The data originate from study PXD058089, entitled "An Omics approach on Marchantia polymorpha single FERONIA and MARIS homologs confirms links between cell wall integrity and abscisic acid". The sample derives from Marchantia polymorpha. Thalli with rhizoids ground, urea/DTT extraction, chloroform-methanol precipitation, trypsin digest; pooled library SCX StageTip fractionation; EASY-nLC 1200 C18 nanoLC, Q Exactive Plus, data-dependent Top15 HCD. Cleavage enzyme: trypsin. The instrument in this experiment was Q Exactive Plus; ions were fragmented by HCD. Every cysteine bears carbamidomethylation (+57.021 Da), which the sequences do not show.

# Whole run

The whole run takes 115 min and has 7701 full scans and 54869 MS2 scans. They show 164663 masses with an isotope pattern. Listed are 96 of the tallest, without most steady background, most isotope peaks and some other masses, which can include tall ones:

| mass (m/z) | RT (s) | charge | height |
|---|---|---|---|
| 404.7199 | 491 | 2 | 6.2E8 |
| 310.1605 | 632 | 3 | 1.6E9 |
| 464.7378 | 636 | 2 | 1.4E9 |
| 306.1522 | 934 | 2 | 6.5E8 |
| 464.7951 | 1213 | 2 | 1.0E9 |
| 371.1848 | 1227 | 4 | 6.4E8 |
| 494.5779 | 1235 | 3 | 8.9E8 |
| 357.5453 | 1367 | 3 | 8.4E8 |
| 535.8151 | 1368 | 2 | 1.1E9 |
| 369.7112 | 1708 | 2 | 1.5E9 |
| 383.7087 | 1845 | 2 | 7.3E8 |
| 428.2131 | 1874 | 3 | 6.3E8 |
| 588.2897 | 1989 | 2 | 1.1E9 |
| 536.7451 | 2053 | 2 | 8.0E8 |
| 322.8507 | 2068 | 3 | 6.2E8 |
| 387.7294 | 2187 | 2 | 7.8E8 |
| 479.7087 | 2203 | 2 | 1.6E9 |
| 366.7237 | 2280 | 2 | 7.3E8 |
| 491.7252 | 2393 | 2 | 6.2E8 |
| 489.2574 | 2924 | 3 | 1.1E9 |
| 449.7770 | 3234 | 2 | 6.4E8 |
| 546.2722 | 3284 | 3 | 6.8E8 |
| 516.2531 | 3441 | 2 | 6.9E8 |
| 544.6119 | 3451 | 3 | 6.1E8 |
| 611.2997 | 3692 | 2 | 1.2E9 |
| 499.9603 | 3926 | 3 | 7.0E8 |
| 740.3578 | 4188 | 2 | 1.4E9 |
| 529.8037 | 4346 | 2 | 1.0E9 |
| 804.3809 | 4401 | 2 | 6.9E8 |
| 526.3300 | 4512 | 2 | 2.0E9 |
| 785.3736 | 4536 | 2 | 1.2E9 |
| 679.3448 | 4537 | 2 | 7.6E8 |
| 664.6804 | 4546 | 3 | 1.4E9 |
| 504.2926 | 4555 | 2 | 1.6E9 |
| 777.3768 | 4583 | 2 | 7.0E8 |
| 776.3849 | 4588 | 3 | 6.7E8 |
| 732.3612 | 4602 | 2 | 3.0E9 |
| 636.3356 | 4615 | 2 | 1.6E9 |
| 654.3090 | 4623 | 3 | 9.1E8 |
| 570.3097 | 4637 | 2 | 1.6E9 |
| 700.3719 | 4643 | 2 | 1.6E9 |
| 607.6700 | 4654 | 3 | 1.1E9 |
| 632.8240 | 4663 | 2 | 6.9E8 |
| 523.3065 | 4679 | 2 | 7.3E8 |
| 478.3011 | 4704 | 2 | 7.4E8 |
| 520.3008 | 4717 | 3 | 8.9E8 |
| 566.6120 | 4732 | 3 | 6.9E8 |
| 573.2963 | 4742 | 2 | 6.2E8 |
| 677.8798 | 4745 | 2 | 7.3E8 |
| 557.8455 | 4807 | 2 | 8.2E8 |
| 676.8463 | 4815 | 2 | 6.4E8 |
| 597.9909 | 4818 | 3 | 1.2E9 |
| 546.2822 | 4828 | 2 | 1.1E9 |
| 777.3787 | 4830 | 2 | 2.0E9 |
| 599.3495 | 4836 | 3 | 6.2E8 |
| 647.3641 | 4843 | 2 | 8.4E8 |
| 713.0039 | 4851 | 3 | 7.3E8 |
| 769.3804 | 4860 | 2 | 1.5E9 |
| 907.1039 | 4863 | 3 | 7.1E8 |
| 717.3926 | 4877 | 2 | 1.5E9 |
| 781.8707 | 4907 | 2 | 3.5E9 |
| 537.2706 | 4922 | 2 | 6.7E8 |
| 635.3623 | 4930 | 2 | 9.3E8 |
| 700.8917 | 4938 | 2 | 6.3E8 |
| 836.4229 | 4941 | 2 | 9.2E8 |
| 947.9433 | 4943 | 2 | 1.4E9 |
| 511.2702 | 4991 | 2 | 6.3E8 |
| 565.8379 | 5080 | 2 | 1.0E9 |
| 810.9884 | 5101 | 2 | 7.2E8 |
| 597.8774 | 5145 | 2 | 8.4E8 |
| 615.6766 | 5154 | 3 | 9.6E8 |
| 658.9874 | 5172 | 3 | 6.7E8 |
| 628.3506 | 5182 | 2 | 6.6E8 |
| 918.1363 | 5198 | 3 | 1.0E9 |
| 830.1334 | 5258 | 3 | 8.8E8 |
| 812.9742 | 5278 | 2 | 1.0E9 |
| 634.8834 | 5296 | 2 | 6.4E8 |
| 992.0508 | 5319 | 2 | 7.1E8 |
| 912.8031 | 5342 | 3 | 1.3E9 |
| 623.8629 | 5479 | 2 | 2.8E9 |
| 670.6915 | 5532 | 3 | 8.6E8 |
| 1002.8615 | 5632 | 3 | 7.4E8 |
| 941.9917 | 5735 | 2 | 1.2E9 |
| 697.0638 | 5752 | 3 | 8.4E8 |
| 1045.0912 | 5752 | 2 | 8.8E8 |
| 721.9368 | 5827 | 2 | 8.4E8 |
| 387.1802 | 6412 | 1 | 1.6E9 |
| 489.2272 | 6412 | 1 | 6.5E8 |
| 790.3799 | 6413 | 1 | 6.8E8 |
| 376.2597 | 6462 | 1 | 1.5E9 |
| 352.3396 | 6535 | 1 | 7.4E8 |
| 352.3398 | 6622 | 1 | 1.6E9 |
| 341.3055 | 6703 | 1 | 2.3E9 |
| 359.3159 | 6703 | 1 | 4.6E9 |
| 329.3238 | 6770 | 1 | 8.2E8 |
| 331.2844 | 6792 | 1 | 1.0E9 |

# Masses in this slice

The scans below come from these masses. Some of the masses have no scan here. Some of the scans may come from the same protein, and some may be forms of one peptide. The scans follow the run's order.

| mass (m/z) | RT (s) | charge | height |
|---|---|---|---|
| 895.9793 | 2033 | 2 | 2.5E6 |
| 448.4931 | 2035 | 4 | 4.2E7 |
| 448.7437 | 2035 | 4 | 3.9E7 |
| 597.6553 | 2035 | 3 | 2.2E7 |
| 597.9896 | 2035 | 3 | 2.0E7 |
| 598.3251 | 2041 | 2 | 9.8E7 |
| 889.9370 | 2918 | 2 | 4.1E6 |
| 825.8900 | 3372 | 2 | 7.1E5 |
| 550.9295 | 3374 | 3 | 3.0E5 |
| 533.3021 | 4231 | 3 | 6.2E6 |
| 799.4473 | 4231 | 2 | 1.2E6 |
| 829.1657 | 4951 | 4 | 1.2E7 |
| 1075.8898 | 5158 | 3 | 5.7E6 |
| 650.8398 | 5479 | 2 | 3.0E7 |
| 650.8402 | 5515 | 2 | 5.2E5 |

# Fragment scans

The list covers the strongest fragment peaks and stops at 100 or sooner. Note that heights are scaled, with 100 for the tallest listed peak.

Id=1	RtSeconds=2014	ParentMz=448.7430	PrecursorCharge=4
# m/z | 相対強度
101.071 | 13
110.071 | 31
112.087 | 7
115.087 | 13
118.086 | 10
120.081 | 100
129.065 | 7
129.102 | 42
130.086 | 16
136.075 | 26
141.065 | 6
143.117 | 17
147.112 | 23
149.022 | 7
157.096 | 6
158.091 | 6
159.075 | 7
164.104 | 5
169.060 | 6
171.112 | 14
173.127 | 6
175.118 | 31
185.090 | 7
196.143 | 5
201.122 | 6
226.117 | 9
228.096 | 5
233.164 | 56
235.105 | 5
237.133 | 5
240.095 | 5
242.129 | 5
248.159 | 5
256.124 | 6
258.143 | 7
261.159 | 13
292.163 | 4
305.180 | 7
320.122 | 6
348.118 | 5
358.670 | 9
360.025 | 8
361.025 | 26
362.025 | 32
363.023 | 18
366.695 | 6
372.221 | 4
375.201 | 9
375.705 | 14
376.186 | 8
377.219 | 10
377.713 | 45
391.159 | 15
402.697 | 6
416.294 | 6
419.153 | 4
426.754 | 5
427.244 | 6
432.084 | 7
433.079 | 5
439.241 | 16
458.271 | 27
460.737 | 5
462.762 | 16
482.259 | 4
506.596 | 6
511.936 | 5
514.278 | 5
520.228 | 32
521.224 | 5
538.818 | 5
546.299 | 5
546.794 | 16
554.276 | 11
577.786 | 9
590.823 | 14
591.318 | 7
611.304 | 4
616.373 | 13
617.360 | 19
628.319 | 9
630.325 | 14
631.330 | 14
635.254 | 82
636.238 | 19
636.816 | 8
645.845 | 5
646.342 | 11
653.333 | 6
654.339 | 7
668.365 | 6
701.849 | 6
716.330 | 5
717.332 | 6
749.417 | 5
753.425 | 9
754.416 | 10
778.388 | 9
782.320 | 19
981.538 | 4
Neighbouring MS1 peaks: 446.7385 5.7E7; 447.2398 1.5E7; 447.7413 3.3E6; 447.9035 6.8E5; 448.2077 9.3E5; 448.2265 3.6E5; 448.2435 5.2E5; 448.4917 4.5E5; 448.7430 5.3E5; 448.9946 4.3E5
Leading candidate: VASPQQAQEVHAEIRK at M+1
Estimated probability: 98%
Protein: Triosephosphate isomerase (AXG93_1467s1070, A0A176WM57)
Labelled peaks:
- y1-H2O+, 129.102
- imm. H, 110.071
- y1+, 147.112
- a2+, 143.117
- y9-NH3++, 546.794
- y1-NH3+, 130.086
- y10++, 590.823
- b2+, 171.112
- imm. Q, 101.071
- y5+, 616.373
- y11-NH3++, 646.342
- y6++, 377.219
- y6+, 753.425
- b3+, 258.143
- imm. R-NH3, 112.087
- y3+, 416.294
- y13+++, 511.936
- y11-H2O++, 645.845
- y7++, 426.754
- y9-H2O++, 546.299
- y8+, 981.538
- b6+, 611.304
- y8-H2O++, 482.259

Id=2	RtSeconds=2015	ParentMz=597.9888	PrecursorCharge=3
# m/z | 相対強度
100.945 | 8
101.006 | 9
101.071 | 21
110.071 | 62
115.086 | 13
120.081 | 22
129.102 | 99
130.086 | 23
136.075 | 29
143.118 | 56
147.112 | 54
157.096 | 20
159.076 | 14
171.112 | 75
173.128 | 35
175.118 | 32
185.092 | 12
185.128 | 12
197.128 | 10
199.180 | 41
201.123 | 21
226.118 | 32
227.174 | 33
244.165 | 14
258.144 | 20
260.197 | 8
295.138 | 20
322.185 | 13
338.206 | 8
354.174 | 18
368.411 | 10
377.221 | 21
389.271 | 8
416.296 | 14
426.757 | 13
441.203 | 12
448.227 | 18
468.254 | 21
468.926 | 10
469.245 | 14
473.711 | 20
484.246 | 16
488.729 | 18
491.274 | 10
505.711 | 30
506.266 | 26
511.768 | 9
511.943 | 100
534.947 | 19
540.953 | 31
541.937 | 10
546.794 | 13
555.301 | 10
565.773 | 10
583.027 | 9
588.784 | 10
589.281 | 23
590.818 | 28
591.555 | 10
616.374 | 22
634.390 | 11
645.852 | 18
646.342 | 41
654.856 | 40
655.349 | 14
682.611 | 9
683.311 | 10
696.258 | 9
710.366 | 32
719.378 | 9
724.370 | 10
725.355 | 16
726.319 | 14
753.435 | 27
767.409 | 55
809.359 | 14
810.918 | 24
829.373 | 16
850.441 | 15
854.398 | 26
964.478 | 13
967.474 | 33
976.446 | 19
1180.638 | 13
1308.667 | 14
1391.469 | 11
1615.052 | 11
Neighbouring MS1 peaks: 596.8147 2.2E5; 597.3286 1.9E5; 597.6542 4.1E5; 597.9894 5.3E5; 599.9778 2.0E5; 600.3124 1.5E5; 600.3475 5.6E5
Leading candidate: VASPQQAQEVHAEIRK at M+1
Estimated probability: 99%
Protein: Triosephosphate isomerase (AXG93_1467s1070, A0A176WM57)
Labelled peaks:
- y13+++, 511.943
- y1-H2O+, 129.102
- b2+, 171.112
- imm. H, 110.071
- a2+, 143.118
- y13++, 767.409
- y1+, 147.112
- y11-NH3++, 646.342
- y11++, 654.856
- y12-NH3++, 710.366
- y14+++, 540.953
- y10++, 590.818
- y6+, 753.435
- y14++, 810.918
- y1-NH3+, 130.086
- y5+, 616.374
- imm. Q, 101.071
- y6++, 377.221
- b3+, 258.144
- PQQ internal, 354.174
- y11-H2O++, 645.852
- y3+, 416.296
- y10+, 1180.638
- y7++, 426.757
- y9-NH3++, 546.794
- y8++, 491.274
- y9++, 555.301

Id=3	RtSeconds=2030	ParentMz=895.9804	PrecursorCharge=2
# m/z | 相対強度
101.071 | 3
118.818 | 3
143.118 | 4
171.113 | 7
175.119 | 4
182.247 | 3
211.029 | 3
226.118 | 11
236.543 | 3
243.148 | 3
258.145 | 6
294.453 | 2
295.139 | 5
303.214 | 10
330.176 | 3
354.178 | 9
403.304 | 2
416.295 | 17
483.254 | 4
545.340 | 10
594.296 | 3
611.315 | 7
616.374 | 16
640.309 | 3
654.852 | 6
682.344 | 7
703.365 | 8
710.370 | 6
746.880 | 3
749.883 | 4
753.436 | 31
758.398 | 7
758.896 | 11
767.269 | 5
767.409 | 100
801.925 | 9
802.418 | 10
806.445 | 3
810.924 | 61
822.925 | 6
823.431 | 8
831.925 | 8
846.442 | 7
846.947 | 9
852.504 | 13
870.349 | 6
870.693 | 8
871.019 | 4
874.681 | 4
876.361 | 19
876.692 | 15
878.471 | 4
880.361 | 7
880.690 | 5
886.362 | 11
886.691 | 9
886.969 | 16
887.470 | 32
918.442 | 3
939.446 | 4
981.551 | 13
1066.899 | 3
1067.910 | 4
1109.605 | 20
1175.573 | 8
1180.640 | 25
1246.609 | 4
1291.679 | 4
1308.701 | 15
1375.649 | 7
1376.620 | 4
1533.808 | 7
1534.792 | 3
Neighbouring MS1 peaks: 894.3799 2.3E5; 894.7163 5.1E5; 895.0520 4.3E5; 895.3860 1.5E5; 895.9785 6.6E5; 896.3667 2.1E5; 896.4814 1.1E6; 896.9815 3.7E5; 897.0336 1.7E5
Leading candidate: VASPQQAQEVHAEIRK
Estimated probability: 99%
Protein: Triosephosphate isomerase (AXG93_1467s1070, A0A176WM57)
Labelled peaks:
- y13++, 767.409
- y14++, 810.924
- precursor-NH3++, 887.470
- y6+, 753.436
- y10+, 1180.640
- y9+, 1109.605
- y3+, 416.295
- y5+, 616.374
- precursor-H2O++, 886.969
- y11+, 1308.701
- y8+, 981.551
- y7+, 852.504
- y13-NH3++, 758.896
- PQ internal, 226.118
- y2+, 303.214
- y4+, 545.340
- y14-NH3++, 802.418
- PQQ internal, 354.178
- y14-H2O++, 801.925
- y15++ iso1, 846.947
- b15++ iso1, 823.431
- b11+, 1175.573
- b13+, 1375.649
- b2+, 171.113
- y15++, 846.442
- y13+, 1533.808
- b7+, 682.344
- y13-H2O++, 758.398
- b6+, 611.315
- y12-NH3++, 710.370
- b3+, 258.145
- y11++, 654.852
- b15++, 822.925
- b5+, 483.254
- b9+, 939.446
- y11-NH3+, 1291.679
- a2+, 143.118
- b12+, 1246.609
- imm. Q, 101.071
- b6-NH3+, 594.296

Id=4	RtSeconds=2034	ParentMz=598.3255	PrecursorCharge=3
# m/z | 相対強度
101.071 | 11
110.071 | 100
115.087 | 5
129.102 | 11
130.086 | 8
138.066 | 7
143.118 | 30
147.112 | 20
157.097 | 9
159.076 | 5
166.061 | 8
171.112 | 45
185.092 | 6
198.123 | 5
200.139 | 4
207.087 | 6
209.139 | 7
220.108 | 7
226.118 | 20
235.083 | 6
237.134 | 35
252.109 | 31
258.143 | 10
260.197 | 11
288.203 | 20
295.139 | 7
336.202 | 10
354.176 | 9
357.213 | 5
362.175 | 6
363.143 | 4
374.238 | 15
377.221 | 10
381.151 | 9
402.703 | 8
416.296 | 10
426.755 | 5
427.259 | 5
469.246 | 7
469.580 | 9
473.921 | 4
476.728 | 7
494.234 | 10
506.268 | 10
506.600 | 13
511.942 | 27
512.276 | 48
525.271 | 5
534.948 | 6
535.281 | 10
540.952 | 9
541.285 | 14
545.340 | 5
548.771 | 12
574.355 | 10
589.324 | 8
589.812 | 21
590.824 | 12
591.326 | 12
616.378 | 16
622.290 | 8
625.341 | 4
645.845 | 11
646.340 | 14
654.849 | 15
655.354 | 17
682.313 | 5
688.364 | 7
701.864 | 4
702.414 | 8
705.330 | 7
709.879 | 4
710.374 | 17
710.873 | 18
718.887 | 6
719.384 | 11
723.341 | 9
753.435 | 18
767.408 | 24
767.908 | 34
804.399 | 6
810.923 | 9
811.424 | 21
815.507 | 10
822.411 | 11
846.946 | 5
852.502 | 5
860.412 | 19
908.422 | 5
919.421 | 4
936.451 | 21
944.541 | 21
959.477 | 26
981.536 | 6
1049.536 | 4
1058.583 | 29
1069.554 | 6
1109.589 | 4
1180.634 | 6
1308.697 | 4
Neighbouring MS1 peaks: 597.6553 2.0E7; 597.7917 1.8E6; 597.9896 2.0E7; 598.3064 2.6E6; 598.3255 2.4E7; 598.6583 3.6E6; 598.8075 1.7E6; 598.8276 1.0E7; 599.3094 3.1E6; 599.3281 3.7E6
Leading candidate: VASPQQAQEVHAEIRK at M+2
Estimated probability: 99%
Protein: Triosephosphate isomerase (AXG93_1467s1070, A0A176WM57)
Labelled peaks:
- imm. H, 110.071
- y13+++ iso1, 512.276
- b2+, 171.112
- y13++ iso1, 767.908
- a2+, 143.118
- y13+++, 511.942
- y13++, 767.408
- y14++ iso1, 811.424
- y1+, 147.112
- y6+, 753.435
- y12-NH3++ iso1, 710.873
- y12-NH3++, 710.374
- y11++ iso1, 655.354
- y5+, 616.378
- y11++, 654.849
- y14+++ iso1, 541.285
- y11-NH3++, 646.340
- y10++ iso1, 591.326
- y10++, 590.824
- y1-H2O+, 129.102
- y12++ iso1, 719.384
- imm. Q, 101.071
- y11-H2O++, 645.845
- y3+, 416.296
- y6++, 377.221
- b3+, 258.143
- QEVH internal, 494.234
- y14++, 810.923
- y14+++, 540.952
- PQQ internal, 354.176
- y1-NH3+, 130.086
- y8+, 981.536
- y10+, 1180.634
- y12++, 718.887
- y4+, 545.340
- y7++ iso1, 427.259
- y7++, 426.755
- y7+, 852.502
- PQQAQE internal, 682.313
- y12-H2O++, 709.879
- y11+, 1308.697
- y3-NH3++, 200.139

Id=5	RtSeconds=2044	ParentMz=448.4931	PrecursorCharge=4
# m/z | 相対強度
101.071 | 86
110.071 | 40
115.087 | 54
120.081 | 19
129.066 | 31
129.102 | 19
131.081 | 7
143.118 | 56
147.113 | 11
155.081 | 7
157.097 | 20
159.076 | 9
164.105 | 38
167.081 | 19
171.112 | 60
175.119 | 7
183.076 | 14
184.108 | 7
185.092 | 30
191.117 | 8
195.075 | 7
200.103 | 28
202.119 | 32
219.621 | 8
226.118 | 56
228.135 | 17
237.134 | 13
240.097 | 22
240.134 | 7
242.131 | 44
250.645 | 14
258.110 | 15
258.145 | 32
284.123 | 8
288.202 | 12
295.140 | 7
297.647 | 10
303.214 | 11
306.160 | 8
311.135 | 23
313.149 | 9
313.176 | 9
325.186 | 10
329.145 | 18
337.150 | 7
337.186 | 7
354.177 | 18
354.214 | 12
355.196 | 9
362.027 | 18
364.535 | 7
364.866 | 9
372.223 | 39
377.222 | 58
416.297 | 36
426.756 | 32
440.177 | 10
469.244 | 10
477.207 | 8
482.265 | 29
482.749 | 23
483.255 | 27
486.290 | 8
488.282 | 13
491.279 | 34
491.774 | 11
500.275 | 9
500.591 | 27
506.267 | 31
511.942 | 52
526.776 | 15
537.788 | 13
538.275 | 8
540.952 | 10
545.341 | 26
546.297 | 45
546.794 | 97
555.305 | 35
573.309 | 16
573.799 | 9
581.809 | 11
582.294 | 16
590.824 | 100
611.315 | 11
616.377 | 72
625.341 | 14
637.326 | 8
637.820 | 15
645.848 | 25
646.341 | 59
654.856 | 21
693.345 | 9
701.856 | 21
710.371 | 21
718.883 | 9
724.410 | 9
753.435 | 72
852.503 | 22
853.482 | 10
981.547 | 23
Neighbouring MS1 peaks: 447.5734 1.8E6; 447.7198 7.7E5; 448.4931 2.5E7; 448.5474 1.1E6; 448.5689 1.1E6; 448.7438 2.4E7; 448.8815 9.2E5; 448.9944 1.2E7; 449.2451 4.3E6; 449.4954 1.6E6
Same neutral mass as scan 3, at another charge and at about the same time. Shared peaks include scan 3's y2+, y3+, y4+, y5+, y6+, y7+, y8+ and y11++.
Leading candidate: VASPQQAQEVHAEIRK
Estimated probability: 99%
Protein: Triosephosphate isomerase (AXG93_1467s1070, A0A176WM57)
Labelled peaks:
- y10++, 590.824
- y9-NH3++, 546.794
- imm. Q, 101.071
- y5+, 616.377
- y6+, 753.435
- b2+, 171.112
- y11-NH3++, 646.341
- y6++, 377.222
- a2+, 143.118
- PQ internal, 226.118
- y13+++, 511.942
- y9-H2O++, 546.297
- imm. H, 110.071
- y3+, 416.297
- y9++, 555.305
- y8++, 491.279
- y7++, 426.756
- b3+, 258.145
- SP internal, 185.092
- QA internal, 200.103
- b5+, 483.255
- y4+, 545.341
- y11-H2O++, 645.848
- y8+, 981.547
- AQE-H2O internal, 311.135
- y7+, 852.503
- QE-H2O internal, 240.097
- y11++, 654.856
- y12-NH3++, 710.371
- SP-CO internal, 157.097
- SP-H2O internal, 167.081
- y1-H2O+, 129.102
- PQQ internal, 354.177
- AQE internal, 329.145
- QE internal, 258.110
- VH internal, 237.134
- b6+, 611.315
- y1+, 147.113
- y2+, 303.214
- y14+++, 540.952
- y12++, 718.883
- b4+, 355.196
- SPQ internal, 313.149
- AS internal, 159.076
- SPQ-H2O internal, 295.140
- AS-CO internal, 131.081
- b3-H2O+, 240.134
- b4-H2O+, 337.186

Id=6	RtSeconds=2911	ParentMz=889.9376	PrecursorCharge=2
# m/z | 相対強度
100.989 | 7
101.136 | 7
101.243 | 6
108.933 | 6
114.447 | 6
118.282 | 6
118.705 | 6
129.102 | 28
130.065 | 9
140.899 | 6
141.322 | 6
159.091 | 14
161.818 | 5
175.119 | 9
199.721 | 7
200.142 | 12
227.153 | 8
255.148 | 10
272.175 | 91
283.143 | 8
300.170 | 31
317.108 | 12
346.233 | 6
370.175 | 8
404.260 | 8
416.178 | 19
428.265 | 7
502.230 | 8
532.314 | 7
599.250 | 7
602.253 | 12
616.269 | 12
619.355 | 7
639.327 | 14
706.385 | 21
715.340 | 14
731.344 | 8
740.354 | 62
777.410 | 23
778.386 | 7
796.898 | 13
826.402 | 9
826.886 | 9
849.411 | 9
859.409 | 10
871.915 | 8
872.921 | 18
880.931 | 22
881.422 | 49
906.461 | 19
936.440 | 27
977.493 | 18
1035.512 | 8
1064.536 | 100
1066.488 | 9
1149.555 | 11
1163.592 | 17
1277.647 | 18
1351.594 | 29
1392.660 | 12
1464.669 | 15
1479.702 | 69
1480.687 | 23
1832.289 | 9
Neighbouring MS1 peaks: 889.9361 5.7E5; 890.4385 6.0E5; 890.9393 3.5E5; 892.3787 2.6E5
Leading candidate: not identified

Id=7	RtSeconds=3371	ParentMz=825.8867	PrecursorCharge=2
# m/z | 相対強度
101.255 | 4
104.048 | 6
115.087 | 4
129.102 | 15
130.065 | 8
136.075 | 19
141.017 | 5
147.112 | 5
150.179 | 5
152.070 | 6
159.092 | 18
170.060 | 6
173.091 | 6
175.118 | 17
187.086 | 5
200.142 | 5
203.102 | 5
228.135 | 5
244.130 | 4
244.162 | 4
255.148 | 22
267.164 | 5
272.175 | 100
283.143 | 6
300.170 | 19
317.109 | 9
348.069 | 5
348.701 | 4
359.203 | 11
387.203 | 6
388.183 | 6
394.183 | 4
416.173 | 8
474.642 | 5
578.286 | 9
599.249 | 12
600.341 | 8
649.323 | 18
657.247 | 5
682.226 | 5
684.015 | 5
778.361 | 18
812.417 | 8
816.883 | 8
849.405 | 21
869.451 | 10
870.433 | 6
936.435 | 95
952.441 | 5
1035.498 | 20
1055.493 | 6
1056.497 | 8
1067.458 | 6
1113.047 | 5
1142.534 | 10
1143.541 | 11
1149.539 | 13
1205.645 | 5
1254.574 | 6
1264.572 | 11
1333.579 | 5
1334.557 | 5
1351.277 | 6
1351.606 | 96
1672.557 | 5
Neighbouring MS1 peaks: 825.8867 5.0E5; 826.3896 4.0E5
Leading candidate: WISDNVSAEASSQTR
Estimated probability: 99%
Protein: Triosephosphate isomerase (AXG93_1467s1070, A0A176WM57)
Labelled peaks:
- a2+, 272.175
- y13+, 1351.606
- y9+, 936.435
- y8+, 849.405
- y10+, 1035.498
- b2+, 300.170
- y7+, 778.361
- imm. W, 159.092
- y6+, 649.323
- y1+, 175.118
- y11+, 1149.539
- b5-NH3+, 599.249
- y12+, 1264.572
- a3+, 359.203
- y5+, 578.286
- SDN internal, 317.109
- precursor-H2O++, 816.883
- SDNV internal, 416.173
- b3+, 387.203
- y13-H2O+, 1333.579

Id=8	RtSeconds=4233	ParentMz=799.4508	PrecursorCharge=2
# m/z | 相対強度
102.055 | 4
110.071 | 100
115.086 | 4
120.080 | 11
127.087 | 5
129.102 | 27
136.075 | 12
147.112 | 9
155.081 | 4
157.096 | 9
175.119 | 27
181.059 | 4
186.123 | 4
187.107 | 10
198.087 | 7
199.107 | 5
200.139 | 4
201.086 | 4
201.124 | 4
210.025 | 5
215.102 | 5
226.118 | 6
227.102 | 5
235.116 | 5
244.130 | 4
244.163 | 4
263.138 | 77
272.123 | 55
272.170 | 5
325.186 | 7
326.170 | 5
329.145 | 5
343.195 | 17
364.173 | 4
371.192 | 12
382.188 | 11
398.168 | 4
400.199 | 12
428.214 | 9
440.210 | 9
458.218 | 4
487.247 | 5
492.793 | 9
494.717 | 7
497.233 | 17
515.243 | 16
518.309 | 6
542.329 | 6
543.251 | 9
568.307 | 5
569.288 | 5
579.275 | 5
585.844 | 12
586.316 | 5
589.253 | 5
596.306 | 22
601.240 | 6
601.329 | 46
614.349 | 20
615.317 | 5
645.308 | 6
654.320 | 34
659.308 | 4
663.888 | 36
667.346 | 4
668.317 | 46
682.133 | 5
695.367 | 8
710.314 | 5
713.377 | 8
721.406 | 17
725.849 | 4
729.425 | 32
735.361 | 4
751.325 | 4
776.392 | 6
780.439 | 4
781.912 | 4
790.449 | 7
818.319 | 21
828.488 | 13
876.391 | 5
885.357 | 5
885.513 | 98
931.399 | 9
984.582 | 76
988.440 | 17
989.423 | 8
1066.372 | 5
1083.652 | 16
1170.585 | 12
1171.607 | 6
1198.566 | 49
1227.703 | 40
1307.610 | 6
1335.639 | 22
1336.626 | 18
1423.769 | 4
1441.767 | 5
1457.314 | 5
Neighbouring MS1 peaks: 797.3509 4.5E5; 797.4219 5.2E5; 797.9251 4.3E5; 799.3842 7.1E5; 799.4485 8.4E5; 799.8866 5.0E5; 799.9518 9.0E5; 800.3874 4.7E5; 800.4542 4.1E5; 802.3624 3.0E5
Leading candidate: GVDVGSVVGVKPSLER
Estimated probability: 99%
Protein: Mce/MlaD domain-containing protein (AXG93_2960s1170, A0A176W732)
Labelled peaks:
- y8+, 885.513
- y9+, 984.582
- b3+, 272.123
- y5+, 601.329
- y12+, 1227.703
- y13++, 663.888
- y6+, 729.425
- y1+, 175.119
- a2+, 129.102
- b7-H2O+, 596.306
- y12++, 614.349
- b6-H2O+, 497.233
- a4+, 343.195
- y14++, 721.406
- y10+, 1083.652
- b6+, 515.243
- y7+, 828.488
- b4+, 371.192
- y11++, 585.844
- SV internal, 187.107
- y9++, 492.793
- b5+, 428.214
- b2+, 157.096
- b8+, 713.377
- b8-H2O+, 695.367
- precursor-H2O++, 790.449
- y10++, 542.329
- y4-NH3+, 487.247
- VD internal, 215.102
- SL internal, 201.124
- a3+, 244.130
- b15+, 1423.769
- imm. E, 102.055

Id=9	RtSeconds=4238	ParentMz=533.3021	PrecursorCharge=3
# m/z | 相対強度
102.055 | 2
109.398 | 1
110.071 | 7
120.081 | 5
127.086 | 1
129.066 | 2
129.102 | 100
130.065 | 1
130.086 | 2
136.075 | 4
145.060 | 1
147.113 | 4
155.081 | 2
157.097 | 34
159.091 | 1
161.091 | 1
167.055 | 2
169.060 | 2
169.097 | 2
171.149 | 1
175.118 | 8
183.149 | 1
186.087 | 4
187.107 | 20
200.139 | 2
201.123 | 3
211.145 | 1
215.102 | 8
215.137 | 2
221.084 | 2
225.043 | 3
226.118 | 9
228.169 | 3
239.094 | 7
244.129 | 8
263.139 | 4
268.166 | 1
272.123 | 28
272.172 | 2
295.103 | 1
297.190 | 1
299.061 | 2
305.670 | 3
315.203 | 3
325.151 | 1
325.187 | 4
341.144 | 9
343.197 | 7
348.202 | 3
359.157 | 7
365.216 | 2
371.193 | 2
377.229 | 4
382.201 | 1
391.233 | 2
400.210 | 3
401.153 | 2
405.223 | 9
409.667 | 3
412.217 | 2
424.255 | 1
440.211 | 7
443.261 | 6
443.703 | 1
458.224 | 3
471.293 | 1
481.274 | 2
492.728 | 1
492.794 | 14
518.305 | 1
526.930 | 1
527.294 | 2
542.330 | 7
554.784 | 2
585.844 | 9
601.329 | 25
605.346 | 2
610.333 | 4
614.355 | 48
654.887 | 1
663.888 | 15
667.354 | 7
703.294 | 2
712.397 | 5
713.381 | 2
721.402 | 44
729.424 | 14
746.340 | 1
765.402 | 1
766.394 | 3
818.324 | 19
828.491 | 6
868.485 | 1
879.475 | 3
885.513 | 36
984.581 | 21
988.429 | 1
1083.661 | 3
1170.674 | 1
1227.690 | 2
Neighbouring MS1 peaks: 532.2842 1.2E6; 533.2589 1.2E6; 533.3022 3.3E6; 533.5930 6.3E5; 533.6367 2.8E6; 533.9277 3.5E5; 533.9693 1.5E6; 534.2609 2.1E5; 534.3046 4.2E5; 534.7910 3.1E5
The same neutral mass as scan 8, in a different charge state and at about the same time. Shared peaks include that scan's y8+, y9+, y9++, y10++, y11++, y12++, y13++ and y14++.
Leading candidate: GVDVGSVVGVKPSLER
Estimated probability: 99%
Protein: Mce/MlaD domain-containing protein (AXG93_2960s1170, A0A176W732)
Labelled peaks:
- a2+, 129.102
- y12++, 614.355
- y14++, 721.402
- y8+, 885.513
- b2+, 157.097
- b3+, 272.123
- y5+, 601.329
- y9+, 984.581
- SV internal, 187.107
- y13++, 663.888
- y9++, 492.794
- y6+, 729.424
- y11++, 585.844
- y1+, 175.118
- a3+, 244.129
- VD internal, 215.102
- a4+, 343.197
- y10++, 542.330
- DVGS internal, 359.157
- y7+, 828.491
- y8++, 443.261
- b15++, 712.397
- VK internal, 228.169
- SL internal, 201.123
- y14+++, 481.274
- SV-H2O internal, 169.097
- y6++, 365.216
- imm. E, 102.055
- b8+, 713.381
- y12-H2O++, 605.346
- precursor-H2O+++, 527.294
- b4+, 371.193
- y8-NH3+, 868.485
- y13-H2O++, 654.887
- GS internal, 145.060
- y11+, 1170.674

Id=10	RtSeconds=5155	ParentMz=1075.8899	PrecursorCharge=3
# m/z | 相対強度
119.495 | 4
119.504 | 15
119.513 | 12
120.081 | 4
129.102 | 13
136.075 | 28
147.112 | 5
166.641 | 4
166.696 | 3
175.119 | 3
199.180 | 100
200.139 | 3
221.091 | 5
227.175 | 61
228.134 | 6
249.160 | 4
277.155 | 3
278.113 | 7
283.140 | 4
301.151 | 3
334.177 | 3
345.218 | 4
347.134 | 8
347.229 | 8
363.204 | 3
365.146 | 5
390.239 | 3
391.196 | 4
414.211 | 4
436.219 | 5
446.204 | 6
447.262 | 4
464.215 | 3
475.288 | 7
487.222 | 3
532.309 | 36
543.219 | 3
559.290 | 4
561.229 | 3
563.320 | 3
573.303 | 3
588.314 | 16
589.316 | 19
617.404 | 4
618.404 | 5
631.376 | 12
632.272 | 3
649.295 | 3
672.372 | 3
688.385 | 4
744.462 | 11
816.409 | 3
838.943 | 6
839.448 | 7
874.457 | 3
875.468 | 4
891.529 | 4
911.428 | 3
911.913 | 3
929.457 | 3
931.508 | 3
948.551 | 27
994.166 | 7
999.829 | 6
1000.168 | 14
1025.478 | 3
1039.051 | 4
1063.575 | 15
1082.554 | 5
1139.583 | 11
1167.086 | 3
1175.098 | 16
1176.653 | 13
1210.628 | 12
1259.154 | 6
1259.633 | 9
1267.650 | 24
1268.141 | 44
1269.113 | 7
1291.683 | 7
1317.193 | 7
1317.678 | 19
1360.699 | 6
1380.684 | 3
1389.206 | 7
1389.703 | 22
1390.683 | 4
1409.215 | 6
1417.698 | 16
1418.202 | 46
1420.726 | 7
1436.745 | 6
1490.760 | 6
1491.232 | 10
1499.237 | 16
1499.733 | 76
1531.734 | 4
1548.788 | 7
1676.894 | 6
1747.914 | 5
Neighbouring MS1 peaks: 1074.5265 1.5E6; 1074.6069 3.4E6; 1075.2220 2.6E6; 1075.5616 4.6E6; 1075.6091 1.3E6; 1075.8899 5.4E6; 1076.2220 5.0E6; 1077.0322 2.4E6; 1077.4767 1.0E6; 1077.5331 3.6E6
Leading candidate: IIYGGSVNAANSSELAKQEDIDGFLVGGASLK at M+2
Estimated probability: 95%
Protein: Triosephosphate isomerase (AXG93_1467s1070, A0A176WM57)
Labelled peaks:
- a2+, 199.180
- y30++ iso1, 1499.733
- b2+, 227.175
- y29++ iso1, 1418.202
- y25++ iso1, 1268.141
- y6+, 532.309
- imm. Y, 136.075
- y10+, 948.551
- y25++, 1267.650
- y28++ iso1, 1389.703
- y30++, 1499.237
- y23++, 1175.098
- y29++, 1417.698
- y11+, 1063.575
- y30+++ iso1, 1000.168
- y12+, 1176.653
- y1-H2O+, 129.102
- y7+, 631.376
- y24++, 1210.628
- y22++, 1139.583
- y8+, 744.462
- y3+, 347.229
- y15+, 1548.788
- y16++ iso1, 839.448
- y14+, 1420.726
- y13+, 1291.683
- y5+, 475.288
- y26++, 1317.193
- y28++, 1389.206
- YGG internal, 278.113
- y16++, 838.943
- y27++, 1360.699
- y16+, 1676.894
- y29-NH3++, 1409.215
- y30+++, 999.829
- YGGS internal, 365.146
- y21++, 1082.554
- y17+, 1747.914
- y1+, 147.112
- YG internal, 221.091
- IYGG internal, 391.196
- imm. F, 120.081
- b9+, 875.468
- y20++, 1039.051
- SVN-H2O internal, 283.140
- b4+, 447.262
- IY-CO internal, 249.160
- y15-NH3+, 1531.734
- y9+, 891.529
- b6-H2O+, 573.303
- AK internal, 200.139
- b23++, 1167.086
- b10-NH3+, 929.457
- IY internal, 277.155
- y10-NH3+, 931.508
- y17++, 874.457
- y28-NH3++, 1380.684
- IYG internal, 334.177
- b3+, 390.239
- b7-H2O+, 672.372
- SVN internal, 301.151

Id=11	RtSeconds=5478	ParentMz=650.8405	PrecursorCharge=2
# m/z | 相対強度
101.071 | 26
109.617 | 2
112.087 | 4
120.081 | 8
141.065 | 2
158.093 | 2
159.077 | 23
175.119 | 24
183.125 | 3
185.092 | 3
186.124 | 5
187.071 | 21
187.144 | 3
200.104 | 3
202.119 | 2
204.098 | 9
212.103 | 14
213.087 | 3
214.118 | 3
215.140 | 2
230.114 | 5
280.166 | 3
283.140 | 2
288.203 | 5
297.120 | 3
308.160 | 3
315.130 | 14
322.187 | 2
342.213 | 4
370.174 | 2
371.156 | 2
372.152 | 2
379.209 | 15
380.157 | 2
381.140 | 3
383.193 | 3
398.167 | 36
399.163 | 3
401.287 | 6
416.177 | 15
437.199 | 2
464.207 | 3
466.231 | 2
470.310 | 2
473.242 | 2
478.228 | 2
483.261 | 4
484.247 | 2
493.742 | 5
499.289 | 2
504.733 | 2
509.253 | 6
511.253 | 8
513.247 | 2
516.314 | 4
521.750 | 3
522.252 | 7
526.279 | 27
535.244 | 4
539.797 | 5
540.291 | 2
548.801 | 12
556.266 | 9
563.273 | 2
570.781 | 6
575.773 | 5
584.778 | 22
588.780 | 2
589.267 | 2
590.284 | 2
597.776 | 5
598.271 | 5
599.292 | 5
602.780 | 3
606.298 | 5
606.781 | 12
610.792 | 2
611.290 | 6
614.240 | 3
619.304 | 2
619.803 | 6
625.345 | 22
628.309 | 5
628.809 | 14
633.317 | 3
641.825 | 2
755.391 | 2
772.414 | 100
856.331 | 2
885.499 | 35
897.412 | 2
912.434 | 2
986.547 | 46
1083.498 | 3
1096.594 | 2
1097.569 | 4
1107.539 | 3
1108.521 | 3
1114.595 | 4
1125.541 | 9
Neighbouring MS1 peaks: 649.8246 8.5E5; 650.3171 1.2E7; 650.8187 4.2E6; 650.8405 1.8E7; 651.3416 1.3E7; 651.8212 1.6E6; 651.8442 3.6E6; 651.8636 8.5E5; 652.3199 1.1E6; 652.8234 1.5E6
Leading candidate: DAQTIFVFGFR
Estimated probability: 99%
Protein: 40S ribosomal protein S24 (AXG93_1040s1250, A0A176VGK8)
Labelled peaks:
- y6+, 772.414
- y8+, 986.547
- b4-H2O+, 398.167
- y7+, 885.499
- y4+, 526.279
- imm. Q, 101.071
- y1+, 175.119
- a2+, 159.077
- y5+, 625.345
- b2+, 187.071
- b4+, 416.177
- y3+, 379.209
- b3+, 315.130
- QT-H2O internal, 212.103
- y9-H2O++, 548.801
- b5-H2O+, 511.253
- imm. F, 120.081
- y4-NH3+, 509.253
- QT internal, 230.114
- y9-NH3+, 1097.569
- y9+, 1114.595
- imm. R-NH3, 112.087
- AQ internal, 200.104
- b3-H2O+, 297.120
- TI-CO internal, 187.144
- y9-H2O+, 1096.594
- y2+, 322.187
- y6-NH3+, 755.391
- y1-NH3+, 158.093
- TI internal, 215.140
- QT-CO internal, 202.119

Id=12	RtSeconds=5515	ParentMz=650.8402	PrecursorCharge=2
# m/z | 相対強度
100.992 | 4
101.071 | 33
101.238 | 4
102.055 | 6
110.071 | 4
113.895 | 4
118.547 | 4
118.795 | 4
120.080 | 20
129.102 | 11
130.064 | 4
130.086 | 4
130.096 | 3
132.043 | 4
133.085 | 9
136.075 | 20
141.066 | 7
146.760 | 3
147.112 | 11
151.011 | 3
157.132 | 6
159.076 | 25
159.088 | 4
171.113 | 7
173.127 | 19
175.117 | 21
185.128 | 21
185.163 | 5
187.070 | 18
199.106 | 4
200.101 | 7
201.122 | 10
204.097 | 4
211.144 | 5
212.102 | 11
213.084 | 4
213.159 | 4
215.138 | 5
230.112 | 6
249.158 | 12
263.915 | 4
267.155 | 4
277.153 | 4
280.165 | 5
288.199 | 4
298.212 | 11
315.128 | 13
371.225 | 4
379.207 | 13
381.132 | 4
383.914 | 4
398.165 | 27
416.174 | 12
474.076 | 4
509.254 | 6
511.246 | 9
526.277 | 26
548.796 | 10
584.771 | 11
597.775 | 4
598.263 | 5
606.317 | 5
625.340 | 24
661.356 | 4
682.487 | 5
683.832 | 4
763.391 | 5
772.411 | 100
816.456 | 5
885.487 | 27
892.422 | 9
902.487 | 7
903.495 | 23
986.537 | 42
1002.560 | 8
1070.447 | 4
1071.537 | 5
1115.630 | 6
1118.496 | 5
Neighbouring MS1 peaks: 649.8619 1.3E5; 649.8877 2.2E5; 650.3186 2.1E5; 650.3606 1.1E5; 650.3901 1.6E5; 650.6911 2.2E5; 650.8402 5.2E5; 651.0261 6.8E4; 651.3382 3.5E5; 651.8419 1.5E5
The same precursor as scan 11. Shared peaks include scan 11's b4+, y1+, y3+, y4+, y5+, y6+, y7+ and y8+.
Leading candidate: DAQTIFVFGFR
Estimated probability: 99%
Protein: 40S ribosomal protein S24 (AXG93_1040s1250, A0A176VGK8)
Labelled peaks:
- y6+, 772.411
- y8+, 986.537
- imm. Q, 101.071
- y7+, 885.487
- b4-H2O+, 398.165
- y4+, 526.277
- a2+, 159.076
- y5+, 625.340
- y1+, 175.117
- imm. F, 120.080
- b2+, 187.070
- b3+, 315.128
- y3+, 379.207
- b4+, 416.174
- QT-H2O internal, 212.102
- y9-H2O++, 548.796
- b5-H2O+, 511.246
- AQ internal, 200.101
- QT internal, 230.112
- TI internal, 215.138

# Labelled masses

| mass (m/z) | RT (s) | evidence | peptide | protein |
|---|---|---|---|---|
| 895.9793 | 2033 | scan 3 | VASPQQAQEVHAEIRK | Triosephosphate isomerase (A0A176WM57) |
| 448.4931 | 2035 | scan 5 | VASPQQAQEVHAEIRK | Triosephosphate isomerase (A0A176WM57) |
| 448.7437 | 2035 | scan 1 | VASPQQAQEVHAEIRK at M+1 | Triosephosphate isomerase (A0A176WM57) |
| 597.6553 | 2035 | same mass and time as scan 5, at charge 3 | VASPQQAQEVHAEIRK | Triosephosphate isomerase (A0A176WM57) |
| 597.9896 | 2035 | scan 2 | VASPQQAQEVHAEIRK at M+1 | Triosephosphate isomerase (A0A176WM57) |
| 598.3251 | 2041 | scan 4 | VASPQQAQEVHAEIRK at M+2 | Triosephosphate isomerase (A0A176WM57) |
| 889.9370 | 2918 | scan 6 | unknown | - |
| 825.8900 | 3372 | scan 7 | WISDNVSAEASSQTR | Triosephosphate isomerase (A0A176WM57) |
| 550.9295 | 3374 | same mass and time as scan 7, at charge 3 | WISDNVSAEASSQTR | Triosephosphate isomerase (A0A176WM57) |
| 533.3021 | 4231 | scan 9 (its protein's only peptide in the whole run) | GVDVGSVVGVKPSLER | Mce/MlaD domain-containing protein (A0A176W732) (rests on one peptide) |
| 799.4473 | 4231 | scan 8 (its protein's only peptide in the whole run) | GVDVGSVVGVKPSLER | Mce/MlaD domain-containing protein (A0A176W732) (rests on one peptide) |
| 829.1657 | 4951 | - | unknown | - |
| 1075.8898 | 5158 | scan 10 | IIYGGSVNAANSSELAKQEDIDGFLVGGASLK at M+2 | Triosephosphate isomerase (A0A176WM57) |
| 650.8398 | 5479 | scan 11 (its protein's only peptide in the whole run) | DAQTIFVFGFR | 40S ribosomal protein S24 (A0A176VGK8) (rests on one peptide) |
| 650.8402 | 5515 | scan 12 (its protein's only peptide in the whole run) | DAQTIFVFGFR | 40S ribosomal protein S24 (A0A176VGK8) (rests on one peptide) |

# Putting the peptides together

- Scans 1, 2, 3, 4, 5, 7 and 10: 3 peptides of Triosephosphate isomerase (AXG93_1467s1070, A0A176WM57). These scans cover residues 273-335 of its 353 residues.